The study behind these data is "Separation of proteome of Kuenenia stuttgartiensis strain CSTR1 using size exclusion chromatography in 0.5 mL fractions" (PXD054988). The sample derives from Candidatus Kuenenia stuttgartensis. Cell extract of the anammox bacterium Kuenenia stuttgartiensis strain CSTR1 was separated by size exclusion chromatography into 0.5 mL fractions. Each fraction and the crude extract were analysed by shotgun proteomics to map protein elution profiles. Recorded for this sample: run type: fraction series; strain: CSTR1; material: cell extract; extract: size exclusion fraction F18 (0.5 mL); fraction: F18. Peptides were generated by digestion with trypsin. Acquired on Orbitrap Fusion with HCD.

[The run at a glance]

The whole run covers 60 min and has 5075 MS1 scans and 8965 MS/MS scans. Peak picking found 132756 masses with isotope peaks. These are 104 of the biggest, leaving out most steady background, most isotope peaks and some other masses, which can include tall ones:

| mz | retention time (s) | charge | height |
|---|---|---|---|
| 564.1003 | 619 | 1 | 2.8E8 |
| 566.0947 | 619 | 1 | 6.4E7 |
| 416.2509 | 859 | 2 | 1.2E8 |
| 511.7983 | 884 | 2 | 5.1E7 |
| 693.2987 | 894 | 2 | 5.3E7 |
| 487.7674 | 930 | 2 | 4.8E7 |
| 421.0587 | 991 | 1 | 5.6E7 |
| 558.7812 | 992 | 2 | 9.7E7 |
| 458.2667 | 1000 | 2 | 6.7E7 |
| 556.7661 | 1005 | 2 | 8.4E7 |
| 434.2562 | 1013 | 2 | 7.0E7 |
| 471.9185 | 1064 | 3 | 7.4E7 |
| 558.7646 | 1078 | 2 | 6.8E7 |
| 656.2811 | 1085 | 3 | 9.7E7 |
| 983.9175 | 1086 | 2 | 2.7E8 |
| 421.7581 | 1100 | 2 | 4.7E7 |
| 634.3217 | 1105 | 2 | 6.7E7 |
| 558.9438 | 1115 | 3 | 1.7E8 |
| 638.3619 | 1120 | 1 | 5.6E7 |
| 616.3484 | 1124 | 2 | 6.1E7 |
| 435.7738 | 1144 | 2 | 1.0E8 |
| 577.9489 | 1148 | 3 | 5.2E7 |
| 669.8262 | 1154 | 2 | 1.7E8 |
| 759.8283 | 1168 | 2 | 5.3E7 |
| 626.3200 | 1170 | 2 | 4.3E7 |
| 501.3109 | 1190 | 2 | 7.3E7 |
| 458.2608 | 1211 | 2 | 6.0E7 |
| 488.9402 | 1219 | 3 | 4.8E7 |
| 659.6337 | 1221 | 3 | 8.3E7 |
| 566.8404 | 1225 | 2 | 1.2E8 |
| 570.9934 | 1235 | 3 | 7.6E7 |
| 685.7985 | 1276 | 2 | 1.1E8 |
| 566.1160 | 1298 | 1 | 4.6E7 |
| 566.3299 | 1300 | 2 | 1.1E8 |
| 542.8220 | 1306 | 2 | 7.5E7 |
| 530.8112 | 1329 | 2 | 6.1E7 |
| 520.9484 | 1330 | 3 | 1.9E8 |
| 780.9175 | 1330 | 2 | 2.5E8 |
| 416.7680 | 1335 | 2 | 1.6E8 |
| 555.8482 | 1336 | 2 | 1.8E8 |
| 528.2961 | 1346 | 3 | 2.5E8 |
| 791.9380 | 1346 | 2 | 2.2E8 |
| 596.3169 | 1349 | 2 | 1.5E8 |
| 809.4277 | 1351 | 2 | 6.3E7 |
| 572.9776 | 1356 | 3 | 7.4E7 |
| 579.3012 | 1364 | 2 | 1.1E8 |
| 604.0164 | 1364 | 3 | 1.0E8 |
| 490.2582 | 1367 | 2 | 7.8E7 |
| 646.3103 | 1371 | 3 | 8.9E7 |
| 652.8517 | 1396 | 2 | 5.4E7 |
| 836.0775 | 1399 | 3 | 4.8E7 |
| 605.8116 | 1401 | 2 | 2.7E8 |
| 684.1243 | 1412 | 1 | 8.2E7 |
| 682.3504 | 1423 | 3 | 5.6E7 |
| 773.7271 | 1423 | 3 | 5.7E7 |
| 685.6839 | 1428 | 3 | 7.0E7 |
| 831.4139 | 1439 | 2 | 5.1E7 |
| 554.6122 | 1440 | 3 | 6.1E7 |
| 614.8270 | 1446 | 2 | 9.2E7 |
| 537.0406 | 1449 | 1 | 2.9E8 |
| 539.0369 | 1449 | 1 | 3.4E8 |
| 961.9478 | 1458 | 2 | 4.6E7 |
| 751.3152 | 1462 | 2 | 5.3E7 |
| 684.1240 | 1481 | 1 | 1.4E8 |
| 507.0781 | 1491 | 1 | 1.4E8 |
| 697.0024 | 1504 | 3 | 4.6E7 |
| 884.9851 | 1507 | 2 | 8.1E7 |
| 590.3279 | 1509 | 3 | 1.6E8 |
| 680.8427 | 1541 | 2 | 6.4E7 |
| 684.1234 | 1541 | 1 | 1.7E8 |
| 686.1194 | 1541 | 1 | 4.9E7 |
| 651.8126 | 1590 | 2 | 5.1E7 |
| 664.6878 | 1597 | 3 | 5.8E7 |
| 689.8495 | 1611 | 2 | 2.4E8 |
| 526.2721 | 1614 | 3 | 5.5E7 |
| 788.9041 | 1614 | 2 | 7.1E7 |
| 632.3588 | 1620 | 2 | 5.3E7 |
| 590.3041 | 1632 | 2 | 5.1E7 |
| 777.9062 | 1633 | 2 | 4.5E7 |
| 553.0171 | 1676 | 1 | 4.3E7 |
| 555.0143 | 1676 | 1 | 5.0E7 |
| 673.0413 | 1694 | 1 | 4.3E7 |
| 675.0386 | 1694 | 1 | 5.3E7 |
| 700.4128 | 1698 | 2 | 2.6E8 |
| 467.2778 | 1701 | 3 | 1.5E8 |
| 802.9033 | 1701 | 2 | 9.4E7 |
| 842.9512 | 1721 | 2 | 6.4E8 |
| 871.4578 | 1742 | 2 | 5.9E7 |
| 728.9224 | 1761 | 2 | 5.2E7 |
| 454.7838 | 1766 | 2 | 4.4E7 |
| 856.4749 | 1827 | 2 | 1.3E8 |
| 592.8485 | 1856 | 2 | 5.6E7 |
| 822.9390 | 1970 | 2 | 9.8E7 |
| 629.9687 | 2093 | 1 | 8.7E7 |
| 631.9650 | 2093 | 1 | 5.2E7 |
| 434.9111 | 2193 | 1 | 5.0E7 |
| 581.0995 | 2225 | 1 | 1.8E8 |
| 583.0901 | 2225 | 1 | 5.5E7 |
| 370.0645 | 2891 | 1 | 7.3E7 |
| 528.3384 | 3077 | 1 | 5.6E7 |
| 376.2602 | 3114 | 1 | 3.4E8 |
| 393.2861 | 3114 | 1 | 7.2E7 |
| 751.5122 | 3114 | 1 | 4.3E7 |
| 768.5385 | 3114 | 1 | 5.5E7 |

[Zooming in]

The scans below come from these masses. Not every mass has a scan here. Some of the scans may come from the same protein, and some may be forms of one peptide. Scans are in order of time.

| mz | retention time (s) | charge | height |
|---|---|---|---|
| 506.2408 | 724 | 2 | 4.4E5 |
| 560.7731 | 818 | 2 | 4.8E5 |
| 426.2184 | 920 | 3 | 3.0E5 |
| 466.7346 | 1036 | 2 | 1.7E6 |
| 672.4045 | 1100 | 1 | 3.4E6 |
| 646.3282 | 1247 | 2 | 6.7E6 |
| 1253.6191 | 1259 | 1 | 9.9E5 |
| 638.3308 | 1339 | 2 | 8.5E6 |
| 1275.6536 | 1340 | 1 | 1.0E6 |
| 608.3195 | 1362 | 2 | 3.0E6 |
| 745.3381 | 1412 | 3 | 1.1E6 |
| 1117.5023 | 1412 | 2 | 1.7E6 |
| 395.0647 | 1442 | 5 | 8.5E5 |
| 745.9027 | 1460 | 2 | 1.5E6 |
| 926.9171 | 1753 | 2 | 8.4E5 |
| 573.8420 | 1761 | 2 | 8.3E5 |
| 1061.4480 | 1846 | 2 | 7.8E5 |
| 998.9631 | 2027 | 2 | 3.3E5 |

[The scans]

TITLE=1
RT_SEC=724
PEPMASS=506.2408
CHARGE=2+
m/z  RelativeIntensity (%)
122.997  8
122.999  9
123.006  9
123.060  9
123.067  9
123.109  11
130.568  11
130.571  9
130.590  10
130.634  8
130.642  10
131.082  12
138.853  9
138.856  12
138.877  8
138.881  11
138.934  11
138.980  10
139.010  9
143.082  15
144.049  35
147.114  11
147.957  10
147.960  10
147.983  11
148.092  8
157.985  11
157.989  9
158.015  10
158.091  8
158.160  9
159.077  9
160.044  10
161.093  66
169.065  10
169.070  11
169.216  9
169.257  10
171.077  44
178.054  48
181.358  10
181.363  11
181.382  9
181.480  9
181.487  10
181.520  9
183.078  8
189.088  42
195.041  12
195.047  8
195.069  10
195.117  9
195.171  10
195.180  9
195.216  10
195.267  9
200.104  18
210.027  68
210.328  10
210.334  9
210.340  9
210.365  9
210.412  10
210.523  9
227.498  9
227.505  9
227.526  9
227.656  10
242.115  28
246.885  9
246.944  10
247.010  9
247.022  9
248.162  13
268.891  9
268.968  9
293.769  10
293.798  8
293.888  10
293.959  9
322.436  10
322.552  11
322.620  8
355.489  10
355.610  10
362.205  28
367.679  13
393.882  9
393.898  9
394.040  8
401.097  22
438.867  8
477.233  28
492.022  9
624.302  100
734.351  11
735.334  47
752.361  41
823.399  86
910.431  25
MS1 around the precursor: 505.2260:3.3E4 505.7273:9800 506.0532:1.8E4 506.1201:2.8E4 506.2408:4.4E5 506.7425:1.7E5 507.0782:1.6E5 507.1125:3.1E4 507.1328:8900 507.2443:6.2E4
Peak annotations:
ion	m/z
y1	147.114
a2	161.093
b2-H2O	171.077
b2	189.088
b3-H2O	242.115
y2	248.162
y3	362.205
y6-H2O 2+	367.679
y4	477.233
y5	624.302
y6-H2O	734.351
y6-NH3	735.334
y6	752.361
y7	823.399
y8	910.431
Best hit: TSAQFDNTK - 99%

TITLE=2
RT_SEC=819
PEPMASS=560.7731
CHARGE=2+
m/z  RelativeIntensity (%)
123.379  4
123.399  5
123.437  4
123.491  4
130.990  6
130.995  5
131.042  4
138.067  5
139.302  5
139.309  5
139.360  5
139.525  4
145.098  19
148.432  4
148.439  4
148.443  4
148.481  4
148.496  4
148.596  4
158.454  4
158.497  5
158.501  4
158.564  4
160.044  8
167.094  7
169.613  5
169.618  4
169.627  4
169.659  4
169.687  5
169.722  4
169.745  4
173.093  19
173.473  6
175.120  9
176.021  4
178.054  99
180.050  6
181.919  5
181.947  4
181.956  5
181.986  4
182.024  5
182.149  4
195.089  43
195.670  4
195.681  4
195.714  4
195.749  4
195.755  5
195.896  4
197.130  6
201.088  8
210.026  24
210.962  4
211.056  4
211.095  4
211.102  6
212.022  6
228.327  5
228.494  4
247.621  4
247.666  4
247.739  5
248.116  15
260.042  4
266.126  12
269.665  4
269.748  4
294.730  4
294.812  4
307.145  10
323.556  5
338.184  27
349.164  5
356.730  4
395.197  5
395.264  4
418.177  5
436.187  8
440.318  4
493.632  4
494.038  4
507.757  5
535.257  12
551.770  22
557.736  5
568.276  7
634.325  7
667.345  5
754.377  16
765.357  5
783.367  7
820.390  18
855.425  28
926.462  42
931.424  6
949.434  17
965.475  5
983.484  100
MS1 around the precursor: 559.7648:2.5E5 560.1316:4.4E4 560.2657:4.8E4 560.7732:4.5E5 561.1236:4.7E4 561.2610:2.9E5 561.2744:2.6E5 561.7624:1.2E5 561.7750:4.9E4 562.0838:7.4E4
Peak annotations:
ion	m/z
int. AT-CO	145.098
a2	167.094
int. AT	173.093
y1	175.120
b2	195.089
b3-H2O	248.116
b3	266.126
y2	338.184
b4-H2O	349.164
parent-H2O 2+	551.770
y4	568.276
y5	667.345
y6	754.377
b8-H2O	765.357
b8	783.367
y7	855.425
y8	926.462
y9-H2O	965.475
y9	983.484
Best hit: HGATSVTEYR - 99%

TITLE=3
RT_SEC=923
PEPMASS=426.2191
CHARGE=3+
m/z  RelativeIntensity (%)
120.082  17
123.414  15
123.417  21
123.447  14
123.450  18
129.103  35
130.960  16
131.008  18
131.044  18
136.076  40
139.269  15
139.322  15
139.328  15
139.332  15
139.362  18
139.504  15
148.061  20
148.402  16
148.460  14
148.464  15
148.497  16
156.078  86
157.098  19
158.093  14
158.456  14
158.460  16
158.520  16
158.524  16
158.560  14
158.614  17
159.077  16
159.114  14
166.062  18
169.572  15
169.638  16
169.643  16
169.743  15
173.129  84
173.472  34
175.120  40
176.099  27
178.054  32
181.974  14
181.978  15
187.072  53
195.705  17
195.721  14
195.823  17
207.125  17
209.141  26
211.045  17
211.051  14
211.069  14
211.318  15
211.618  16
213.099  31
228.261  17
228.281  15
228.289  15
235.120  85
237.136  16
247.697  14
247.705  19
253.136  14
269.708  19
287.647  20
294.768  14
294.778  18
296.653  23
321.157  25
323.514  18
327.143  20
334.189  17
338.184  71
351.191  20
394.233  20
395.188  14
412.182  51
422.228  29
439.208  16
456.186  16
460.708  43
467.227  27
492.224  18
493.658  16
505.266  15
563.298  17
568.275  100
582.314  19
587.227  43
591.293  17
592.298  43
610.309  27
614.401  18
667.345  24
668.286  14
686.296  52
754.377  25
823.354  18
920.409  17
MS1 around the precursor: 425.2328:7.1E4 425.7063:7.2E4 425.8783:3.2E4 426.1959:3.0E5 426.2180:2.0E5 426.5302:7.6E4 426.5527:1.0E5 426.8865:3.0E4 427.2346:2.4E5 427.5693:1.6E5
Compared with scan 2, the neutral mass is about 156.10 Da heavier. Shared peaks include that scan's y1, y2, y4, y5 and y6. Shifted by that mass: that scan's b2 to 351.191 (b3 here), b3 to 422.228 (b4 here).
Peak annotations:
ion	m/z
imm. Y	136.076
y1-NH3	158.093
y1	175.120
b3 2+	176.099
b4 2+	211.618
b5-H2O 2+	253.136
b6-H2O 2+	296.653
y2-NH3	321.157
y2	338.184
b3	351.191
a4	394.233
b4	422.228
y3	467.227
b5-H2O	505.266
y4	568.275
a6	582.314
b6-H2O	592.298
b6	610.309
y5	667.345
y6	754.377
Best hit: RHGATSVTEYR - 99%

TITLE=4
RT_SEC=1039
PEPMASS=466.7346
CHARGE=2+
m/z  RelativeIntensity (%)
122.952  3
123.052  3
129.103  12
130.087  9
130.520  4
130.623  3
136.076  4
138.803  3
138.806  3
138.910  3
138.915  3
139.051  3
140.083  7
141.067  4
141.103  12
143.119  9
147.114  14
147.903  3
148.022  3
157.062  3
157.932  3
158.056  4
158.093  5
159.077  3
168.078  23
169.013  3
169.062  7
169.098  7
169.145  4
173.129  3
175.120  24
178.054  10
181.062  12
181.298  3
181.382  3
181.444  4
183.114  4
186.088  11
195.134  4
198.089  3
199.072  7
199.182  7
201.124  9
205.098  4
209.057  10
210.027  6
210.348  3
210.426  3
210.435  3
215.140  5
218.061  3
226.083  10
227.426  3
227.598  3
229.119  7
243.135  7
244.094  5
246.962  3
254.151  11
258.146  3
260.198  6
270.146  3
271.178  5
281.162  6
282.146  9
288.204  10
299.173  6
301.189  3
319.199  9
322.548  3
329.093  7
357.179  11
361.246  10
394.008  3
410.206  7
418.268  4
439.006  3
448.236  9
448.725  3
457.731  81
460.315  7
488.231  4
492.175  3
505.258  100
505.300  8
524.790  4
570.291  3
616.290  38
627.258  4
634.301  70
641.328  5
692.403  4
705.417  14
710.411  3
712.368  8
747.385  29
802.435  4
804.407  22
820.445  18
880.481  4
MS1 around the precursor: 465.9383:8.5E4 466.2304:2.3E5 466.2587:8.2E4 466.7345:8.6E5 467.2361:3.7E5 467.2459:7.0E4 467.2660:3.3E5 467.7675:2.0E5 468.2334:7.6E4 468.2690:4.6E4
Peak annotations:
ion	m/z
a2	158.093
b2-H2O	168.078
b2-NH3	169.062
y1	175.120
b2	186.088
int. LE-CO	215.140
int. GC(cam)	218.061
int. LE	243.135
a3	271.178
b3-H2O	281.162
b3-NH3	282.146
y2	288.204
b3	299.173
int. GLEG	357.179
b4-H2O	410.206
y3	448.236
parent-H2O 2+	457.731
y4-NH3	488.231
y4	505.258
y5-H2O	616.290
b6-H2O	627.258
y5	634.301
y6	747.385
y7	804.407
Best hit: QGLEGC(cam)LR - 99%

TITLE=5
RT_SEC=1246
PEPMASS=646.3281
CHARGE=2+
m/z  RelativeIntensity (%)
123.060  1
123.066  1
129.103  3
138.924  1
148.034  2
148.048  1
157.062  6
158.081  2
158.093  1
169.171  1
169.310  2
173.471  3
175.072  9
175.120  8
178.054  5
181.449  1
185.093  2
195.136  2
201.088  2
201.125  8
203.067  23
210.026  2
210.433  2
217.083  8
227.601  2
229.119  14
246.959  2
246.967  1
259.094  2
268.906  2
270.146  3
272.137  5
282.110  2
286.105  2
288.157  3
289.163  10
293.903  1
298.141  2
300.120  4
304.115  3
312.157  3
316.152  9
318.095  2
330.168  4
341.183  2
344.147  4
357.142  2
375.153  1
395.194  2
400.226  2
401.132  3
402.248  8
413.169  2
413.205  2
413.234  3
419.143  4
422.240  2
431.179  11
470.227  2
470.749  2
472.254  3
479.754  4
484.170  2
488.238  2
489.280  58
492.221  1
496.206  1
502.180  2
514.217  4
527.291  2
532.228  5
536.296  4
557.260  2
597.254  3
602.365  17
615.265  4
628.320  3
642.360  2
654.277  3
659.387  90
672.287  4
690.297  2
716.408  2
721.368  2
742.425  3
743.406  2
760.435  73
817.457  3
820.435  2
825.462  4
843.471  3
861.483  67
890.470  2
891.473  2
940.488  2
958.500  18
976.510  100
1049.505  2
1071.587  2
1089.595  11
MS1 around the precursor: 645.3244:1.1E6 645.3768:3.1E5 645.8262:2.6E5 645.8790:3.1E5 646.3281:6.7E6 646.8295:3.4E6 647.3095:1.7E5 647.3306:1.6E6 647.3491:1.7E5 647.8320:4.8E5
Peak annotations:
ion	m/z
y1-NH3	158.093
a2	175.072
y1	175.120
int. IS	201.125
b2	203.067
int. DT	217.083
int. DI	229.119
y2-NH3	272.137
a3	288.157
y2	289.163
b3-H2O	298.141
int. IDT-H2O	312.157
b3	316.152
int. IDT	330.168
int. DID	344.147
int. DTTG	375.153
y3	402.248
b4-H2O	413.169
y8-H2O 2+	422.240
b4	431.179
y4-NH3	472.254
y9-H2O 2+	479.754
y4	489.280
b5-H2O	514.217
b5	532.228
y10-H2O 2+	536.296
y5	602.365
b6-H2O	615.265
y6-NH3	642.360
y6	659.387
b7-H2O	672.287
b7	690.297
y7-H2O	742.425
y7-NH3	743.406
y7	760.435
y8-H2O	843.471
y8	861.483
y9-H2O	958.500
y9	976.510
y10-H2O	1071.587
y10	1089.595
Best hit: SDIDTTGISINR - 99%

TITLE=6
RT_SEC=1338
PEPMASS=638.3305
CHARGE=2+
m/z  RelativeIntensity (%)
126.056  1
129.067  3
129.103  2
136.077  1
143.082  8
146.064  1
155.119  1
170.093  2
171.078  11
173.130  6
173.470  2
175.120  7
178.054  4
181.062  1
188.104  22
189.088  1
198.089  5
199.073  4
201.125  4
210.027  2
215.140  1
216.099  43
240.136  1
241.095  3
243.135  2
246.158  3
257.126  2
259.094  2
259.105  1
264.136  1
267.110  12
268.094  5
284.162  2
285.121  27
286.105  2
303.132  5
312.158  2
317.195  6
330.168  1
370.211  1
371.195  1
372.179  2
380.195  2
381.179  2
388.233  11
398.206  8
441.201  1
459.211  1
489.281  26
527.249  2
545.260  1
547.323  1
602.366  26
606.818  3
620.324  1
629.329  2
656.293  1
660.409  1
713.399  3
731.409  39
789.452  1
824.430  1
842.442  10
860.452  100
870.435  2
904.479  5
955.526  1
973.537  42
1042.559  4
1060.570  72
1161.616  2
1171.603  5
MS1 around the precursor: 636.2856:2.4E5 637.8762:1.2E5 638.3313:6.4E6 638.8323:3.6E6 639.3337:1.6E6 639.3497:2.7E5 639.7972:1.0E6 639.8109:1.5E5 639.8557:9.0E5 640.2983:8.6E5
Peak annotations:
ion	m/z
int. AA	143.082
int. TS-H2O	171.078
int. SI-CO	173.130
y1	175.120
a2	188.104
int. TS	189.088
b2-H2O	198.089
b2-NH3	199.073
int. SI	201.125
int. LT	215.140
b2	216.099
int. IE	243.135
y2	246.158
int. EE	259.094
b3-H2O	285.121
b3-NH3	286.105
b3	303.132
int. SIE-H2O	312.158
y3	317.195
int. SIE	330.168
int. IEE	372.179
y4	388.233
b4-H2O	398.206
int. SIEE	459.211
y5	489.281
b5-H2O	527.249
b5	545.260
y6	602.366
parent-H2O 2+	629.329
b6-H2O	656.293
y7-H2O	713.399
y7	731.409
y8-H2O	842.442
y8	860.452
y9-H2O	955.526
y9	973.537
y10-H2O	1042.559
y10	1060.570
y11	1161.616
Best hit: NTSIEELTAAAR - 99%

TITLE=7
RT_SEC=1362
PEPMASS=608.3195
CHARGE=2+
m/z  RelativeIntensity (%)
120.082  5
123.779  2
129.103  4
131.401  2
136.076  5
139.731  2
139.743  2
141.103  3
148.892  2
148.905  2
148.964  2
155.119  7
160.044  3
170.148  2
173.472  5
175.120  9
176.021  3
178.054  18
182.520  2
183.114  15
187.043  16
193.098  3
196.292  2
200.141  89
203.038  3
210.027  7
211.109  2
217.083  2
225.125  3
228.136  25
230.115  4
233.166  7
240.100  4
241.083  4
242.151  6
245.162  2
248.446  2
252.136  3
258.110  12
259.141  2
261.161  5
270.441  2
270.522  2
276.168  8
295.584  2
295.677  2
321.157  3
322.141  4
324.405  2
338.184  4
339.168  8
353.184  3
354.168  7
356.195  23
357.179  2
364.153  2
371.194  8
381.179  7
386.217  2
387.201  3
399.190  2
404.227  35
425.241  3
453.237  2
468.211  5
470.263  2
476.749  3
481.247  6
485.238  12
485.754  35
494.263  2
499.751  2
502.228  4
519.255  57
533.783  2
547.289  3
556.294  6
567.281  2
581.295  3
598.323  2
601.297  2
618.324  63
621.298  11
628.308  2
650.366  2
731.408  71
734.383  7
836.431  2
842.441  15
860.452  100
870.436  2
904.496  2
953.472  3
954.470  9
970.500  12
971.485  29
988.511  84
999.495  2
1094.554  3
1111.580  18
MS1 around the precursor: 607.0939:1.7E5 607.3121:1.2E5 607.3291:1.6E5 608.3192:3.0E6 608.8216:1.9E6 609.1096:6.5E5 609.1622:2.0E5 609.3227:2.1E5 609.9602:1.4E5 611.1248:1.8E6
Peak annotations:
ion	m/z
y1	175.120
a2	200.141
b2-NH3	211.109
b2	228.136
int. QT	230.115
int. QE-H2O	240.100
int. LQ	242.151
int. QE	258.110
y2-NH3	259.141
y2	276.168
b3-H2O	338.184
b3-NH3	339.168
int. LQE-H2O	353.184
b3	356.195
int. LQE	371.194
y3-H2O	386.217
y3-NH3	387.201
y3	404.227
b4-NH3	468.211
int. QELV	470.263
b4	485.238
y8-H2O 2+	485.754
y4-NH3	502.228
y4	519.255
b5-NH3	581.295
b5	598.323
y5-NH3	601.297
y5	618.324
y6	731.408
y7-H2O	842.441
y7	860.452
y8-H2O	970.500
y8-NH3	971.485
y8	988.511
Best hit: NLQELVDQTR - 99%

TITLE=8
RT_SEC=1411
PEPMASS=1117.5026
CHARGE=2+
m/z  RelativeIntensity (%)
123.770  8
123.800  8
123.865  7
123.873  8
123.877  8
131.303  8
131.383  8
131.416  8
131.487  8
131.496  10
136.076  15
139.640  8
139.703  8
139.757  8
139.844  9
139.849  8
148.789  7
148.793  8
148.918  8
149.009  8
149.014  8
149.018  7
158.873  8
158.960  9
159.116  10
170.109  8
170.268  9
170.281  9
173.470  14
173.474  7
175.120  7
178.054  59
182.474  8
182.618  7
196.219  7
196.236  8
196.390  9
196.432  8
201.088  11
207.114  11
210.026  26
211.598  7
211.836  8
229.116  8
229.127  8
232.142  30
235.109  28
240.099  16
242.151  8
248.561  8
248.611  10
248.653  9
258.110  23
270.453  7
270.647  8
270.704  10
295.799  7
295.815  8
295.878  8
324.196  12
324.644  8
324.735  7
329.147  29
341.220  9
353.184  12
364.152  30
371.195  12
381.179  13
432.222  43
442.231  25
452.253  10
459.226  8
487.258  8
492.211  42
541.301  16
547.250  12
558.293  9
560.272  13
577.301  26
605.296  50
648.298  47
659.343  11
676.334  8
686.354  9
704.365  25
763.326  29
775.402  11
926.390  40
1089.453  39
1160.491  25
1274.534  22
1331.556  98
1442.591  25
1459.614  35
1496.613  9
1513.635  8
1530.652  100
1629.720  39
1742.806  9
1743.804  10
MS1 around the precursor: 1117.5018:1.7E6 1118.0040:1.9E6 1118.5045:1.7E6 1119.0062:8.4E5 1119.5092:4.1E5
Peak annotations:
ion	m/z
imm. Y	136.076
y1	175.120
int. AE	201.088
a2	207.114
y2	232.142
b2	235.109
int. EQ-H2O	240.099
int. QL	242.151
int. EQ	258.110
int. AEQ	329.147
int. QLV	341.220
int. EQL-H2O	353.184
b3	364.152
int. EQL	371.195
y4	432.222
int. AEQL	442.231
b4	492.211
y5	547.250
a5	577.301
b5	605.296
y6	648.298
b6-H2O	686.354
b6	704.365
y7	763.326
b7	775.402
y8	926.390
y9	1089.453
y10	1160.491
y11	1274.534
y12	1331.556
y13-NH3	1442.591
y13	1459.614
y14-NH3	1513.635
y14	1530.652
y15	1629.720
y16	1742.806
y16 isotope	1743.804
Best hit: YAEQLVAQGNAYYDTDAEGR - 99%

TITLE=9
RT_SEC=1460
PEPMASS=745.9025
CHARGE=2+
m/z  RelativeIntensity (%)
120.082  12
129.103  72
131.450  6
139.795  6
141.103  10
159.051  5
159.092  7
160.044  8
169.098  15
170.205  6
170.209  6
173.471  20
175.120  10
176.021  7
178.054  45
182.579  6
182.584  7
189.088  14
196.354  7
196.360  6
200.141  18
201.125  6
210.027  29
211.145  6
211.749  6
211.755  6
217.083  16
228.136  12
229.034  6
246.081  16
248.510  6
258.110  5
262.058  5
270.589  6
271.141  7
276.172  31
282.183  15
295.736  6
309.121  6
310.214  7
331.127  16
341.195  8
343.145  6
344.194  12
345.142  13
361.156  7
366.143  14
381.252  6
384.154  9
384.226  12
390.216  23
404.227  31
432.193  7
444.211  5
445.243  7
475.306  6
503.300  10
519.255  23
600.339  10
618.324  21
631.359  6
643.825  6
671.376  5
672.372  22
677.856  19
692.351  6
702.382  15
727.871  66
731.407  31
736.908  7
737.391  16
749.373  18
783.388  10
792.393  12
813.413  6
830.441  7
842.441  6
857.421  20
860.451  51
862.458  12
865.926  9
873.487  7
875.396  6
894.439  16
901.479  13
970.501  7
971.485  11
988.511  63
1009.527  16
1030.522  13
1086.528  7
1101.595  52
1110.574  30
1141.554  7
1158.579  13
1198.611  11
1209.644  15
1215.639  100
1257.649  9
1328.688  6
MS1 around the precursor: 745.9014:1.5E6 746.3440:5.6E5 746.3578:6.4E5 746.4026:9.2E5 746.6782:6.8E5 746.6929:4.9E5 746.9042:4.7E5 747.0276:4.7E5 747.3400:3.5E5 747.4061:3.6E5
Relative to scan 7, the neutral mass is about 275.17 Da heavier. The peaks in common include scan 7's y1, y3, y4, y5, y6, y7 and y8. Shifted by that mass: scan 7's b2 to 503.300 (b4 here), b3 to 631.359 (b5 here), b5 to 873.487 (b7 here).
Peak annotations:
ion	m/z
imm. F	120.082
y1	175.120
b2	276.172
int. DQT	345.142
b3	390.216
y3	404.227
int. VDQT	444.211
a4	475.306
b4	503.300
y4	519.255
y5	618.324
b5	631.359
y11 2+	672.372
y6	731.407
parent-NH3 2+	737.391
y7-H2O	842.441
y7	860.451
b7	873.487
y8-H2O	970.501
y8-NH3	971.485
y8	988.511
y9	1101.595
b10-NH3	1198.611
b10	1215.639
Best hit: FKNLQELVDQTR - 99%

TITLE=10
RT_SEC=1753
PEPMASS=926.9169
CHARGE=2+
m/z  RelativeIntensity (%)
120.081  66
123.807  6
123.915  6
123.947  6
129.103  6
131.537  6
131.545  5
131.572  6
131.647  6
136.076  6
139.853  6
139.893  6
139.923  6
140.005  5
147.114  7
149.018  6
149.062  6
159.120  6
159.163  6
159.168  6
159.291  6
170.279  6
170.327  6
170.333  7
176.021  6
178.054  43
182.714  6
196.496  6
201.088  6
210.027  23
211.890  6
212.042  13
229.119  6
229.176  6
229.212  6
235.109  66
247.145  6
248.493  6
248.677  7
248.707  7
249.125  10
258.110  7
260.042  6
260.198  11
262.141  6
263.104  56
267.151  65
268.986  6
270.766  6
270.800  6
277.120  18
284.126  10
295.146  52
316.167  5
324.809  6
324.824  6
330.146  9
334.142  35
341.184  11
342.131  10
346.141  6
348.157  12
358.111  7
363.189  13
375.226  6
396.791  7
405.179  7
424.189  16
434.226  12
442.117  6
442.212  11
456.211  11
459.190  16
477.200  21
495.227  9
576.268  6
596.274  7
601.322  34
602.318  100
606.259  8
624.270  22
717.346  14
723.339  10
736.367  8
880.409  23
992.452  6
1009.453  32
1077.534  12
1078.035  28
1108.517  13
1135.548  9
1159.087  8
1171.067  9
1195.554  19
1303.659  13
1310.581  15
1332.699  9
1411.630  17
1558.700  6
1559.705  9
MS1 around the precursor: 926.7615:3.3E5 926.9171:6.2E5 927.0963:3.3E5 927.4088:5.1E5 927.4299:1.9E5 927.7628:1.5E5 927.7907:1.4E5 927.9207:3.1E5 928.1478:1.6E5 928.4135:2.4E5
Peak annotations:
ion	m/z
imm. F	120.081
y1-H2O	129.103
imm. Y	136.076
y1	147.114
y2	262.141
a2	267.151
int. DPA	284.126
b2	295.146
int. PAAT	341.184
y3	363.189
y4	434.226
b3	442.212
int. PAATD	456.211
y6	602.318
y7	717.346
y8	880.409
y9	1009.453
y10	1108.517
y11	1195.554
y12	1310.581
y13	1411.630
y14	1558.700
y14 isotope	1559.705
Best hit: FFFTDSVEYDPAATDK - 99%

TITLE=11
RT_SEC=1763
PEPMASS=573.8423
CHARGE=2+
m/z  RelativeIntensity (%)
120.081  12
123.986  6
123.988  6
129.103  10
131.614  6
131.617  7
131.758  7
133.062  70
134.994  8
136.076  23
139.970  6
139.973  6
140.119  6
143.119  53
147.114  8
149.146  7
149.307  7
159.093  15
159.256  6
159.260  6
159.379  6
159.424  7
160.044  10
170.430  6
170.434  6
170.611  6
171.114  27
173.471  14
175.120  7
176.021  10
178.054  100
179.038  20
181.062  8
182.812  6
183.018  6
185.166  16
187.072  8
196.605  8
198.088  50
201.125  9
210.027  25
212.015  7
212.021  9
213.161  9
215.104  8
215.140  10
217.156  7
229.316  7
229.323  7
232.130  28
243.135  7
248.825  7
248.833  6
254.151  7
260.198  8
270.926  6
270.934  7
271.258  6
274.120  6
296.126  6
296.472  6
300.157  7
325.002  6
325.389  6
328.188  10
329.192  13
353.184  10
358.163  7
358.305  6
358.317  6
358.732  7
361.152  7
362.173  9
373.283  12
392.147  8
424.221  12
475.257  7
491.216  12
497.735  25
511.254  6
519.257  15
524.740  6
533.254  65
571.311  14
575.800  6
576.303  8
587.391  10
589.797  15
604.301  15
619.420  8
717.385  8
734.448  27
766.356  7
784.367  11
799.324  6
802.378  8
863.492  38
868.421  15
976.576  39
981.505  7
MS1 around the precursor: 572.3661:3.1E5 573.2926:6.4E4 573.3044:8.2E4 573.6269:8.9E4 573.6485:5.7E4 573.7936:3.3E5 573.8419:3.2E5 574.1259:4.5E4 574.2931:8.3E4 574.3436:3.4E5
Peak annotations:
ion	m/z
imm. F	120.081
y1-H2O	129.103
a2	143.119
y1	147.114
b2	171.114
y2	260.198
y3	373.283
y5	619.420
y6	734.448
y7	863.492
y8	976.576
Best hit: AVIEDFVILK - 99%

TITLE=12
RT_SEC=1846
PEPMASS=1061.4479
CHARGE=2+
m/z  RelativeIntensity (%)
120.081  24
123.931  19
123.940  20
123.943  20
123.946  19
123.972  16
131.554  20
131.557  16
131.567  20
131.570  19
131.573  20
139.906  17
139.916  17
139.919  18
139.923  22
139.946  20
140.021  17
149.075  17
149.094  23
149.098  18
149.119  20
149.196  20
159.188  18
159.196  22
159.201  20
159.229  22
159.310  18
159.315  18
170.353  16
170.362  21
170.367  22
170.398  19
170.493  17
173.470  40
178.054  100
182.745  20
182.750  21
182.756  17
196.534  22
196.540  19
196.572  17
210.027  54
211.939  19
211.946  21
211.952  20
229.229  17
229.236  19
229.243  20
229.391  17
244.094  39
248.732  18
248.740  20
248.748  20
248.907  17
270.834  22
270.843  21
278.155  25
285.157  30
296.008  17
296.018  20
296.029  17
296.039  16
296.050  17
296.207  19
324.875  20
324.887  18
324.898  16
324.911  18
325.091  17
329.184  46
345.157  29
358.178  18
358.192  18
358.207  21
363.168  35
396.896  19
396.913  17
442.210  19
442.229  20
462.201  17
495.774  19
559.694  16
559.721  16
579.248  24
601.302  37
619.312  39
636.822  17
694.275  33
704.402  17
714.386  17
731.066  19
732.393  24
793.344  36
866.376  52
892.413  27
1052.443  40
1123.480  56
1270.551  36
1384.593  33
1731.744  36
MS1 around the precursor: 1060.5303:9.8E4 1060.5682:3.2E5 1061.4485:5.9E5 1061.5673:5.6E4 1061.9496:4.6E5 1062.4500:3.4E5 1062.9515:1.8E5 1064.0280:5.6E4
Peak annotations:
ion	m/z
imm. F	120.081
b3	244.094
y2	278.155
y5	579.248
y6	694.275
y7	793.344
y15 2+	866.376
y8	892.413
y9	1052.443
y10	1123.480
y11	1270.551
y12	1384.593
y15	1731.744
Best hit: ADGFPSYNFAC(cam)VVDDADMK - 99%

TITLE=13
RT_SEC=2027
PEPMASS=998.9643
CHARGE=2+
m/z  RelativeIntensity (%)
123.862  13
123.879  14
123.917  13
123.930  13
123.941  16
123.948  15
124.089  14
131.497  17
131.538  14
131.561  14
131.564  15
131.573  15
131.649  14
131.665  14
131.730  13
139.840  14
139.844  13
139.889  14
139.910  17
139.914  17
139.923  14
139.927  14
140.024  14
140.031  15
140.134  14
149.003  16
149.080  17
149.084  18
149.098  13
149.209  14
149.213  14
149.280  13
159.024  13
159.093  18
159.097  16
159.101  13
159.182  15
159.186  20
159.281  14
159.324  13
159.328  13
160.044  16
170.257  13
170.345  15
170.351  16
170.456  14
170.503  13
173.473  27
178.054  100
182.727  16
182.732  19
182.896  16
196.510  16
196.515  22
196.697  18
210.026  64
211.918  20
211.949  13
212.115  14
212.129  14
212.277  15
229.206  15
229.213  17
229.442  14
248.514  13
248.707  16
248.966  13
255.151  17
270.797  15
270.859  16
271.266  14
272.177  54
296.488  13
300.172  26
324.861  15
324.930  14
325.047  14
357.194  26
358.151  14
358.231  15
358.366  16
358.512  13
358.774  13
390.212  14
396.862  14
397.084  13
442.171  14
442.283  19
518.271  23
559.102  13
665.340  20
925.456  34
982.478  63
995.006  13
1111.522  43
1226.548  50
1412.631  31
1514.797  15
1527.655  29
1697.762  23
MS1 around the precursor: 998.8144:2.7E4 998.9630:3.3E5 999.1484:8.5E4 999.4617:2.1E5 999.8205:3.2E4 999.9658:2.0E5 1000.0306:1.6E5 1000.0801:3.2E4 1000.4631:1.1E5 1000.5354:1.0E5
Peak annotations:
ion	m/z
imm. W	159.093
a2	272.177
b2	300.172
b3	357.194
y3	390.212
y4	518.271
y5	665.340
y7	925.456
y8	982.478
y9	1111.522
y10	1226.548
y11	1412.631
y12	1527.655
y14	1697.762
Best hit: WLGLDWDEGPYFQSQR - 99%

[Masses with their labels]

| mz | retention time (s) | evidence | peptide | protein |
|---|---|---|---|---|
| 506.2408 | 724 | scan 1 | TSAQFDNTK | gltX |
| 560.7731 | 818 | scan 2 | HGATSVTEYR | gltX |
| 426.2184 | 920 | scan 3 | RHGATSVTEYR | gltX |
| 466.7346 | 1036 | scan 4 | QGLEGC(cam)LR | gltX |
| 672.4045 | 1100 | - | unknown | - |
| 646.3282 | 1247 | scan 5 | SDIDTTGISINR | gltX |
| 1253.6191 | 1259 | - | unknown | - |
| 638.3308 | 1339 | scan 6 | NTSIEELTAAAR | gltX |
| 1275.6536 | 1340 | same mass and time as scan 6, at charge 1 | NTSIEELTAAAR | gltX |
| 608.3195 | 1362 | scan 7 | NLQELVDQTR | gltX |
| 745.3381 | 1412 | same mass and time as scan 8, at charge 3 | YAEQLVAQGNAYYDTDAEGR | gltX |
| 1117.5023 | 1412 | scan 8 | YAEQLVAQGNAYYDTDAEGR | gltX |
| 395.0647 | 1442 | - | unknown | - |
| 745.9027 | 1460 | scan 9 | FKNLQELVDQTR | gltX |
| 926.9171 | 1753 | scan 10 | FFFTDSVEYDPAATDK | gltX |
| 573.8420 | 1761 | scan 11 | AVIEDFVILK | gltX |
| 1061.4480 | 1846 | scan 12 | ADGFPSYNFAC(cam)VVDDADMK | gltX |
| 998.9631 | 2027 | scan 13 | WLGLDWDEGPYFQSQR | gltX |

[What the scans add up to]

- Scans 1, 2, 3, 4, 5, 6, 7, 8, 9, 10, 11, 12 and 13: 13 peptides of Glutamate--tRNA ligase (gltX, Q1PYI5, Kuenenia stuttgartiensis). These scans cover residues 82-97, 104-123, 150-178, 226-236, 280-288, 299-310, 316-327, 339-366 and 393-400 of its 462 residues.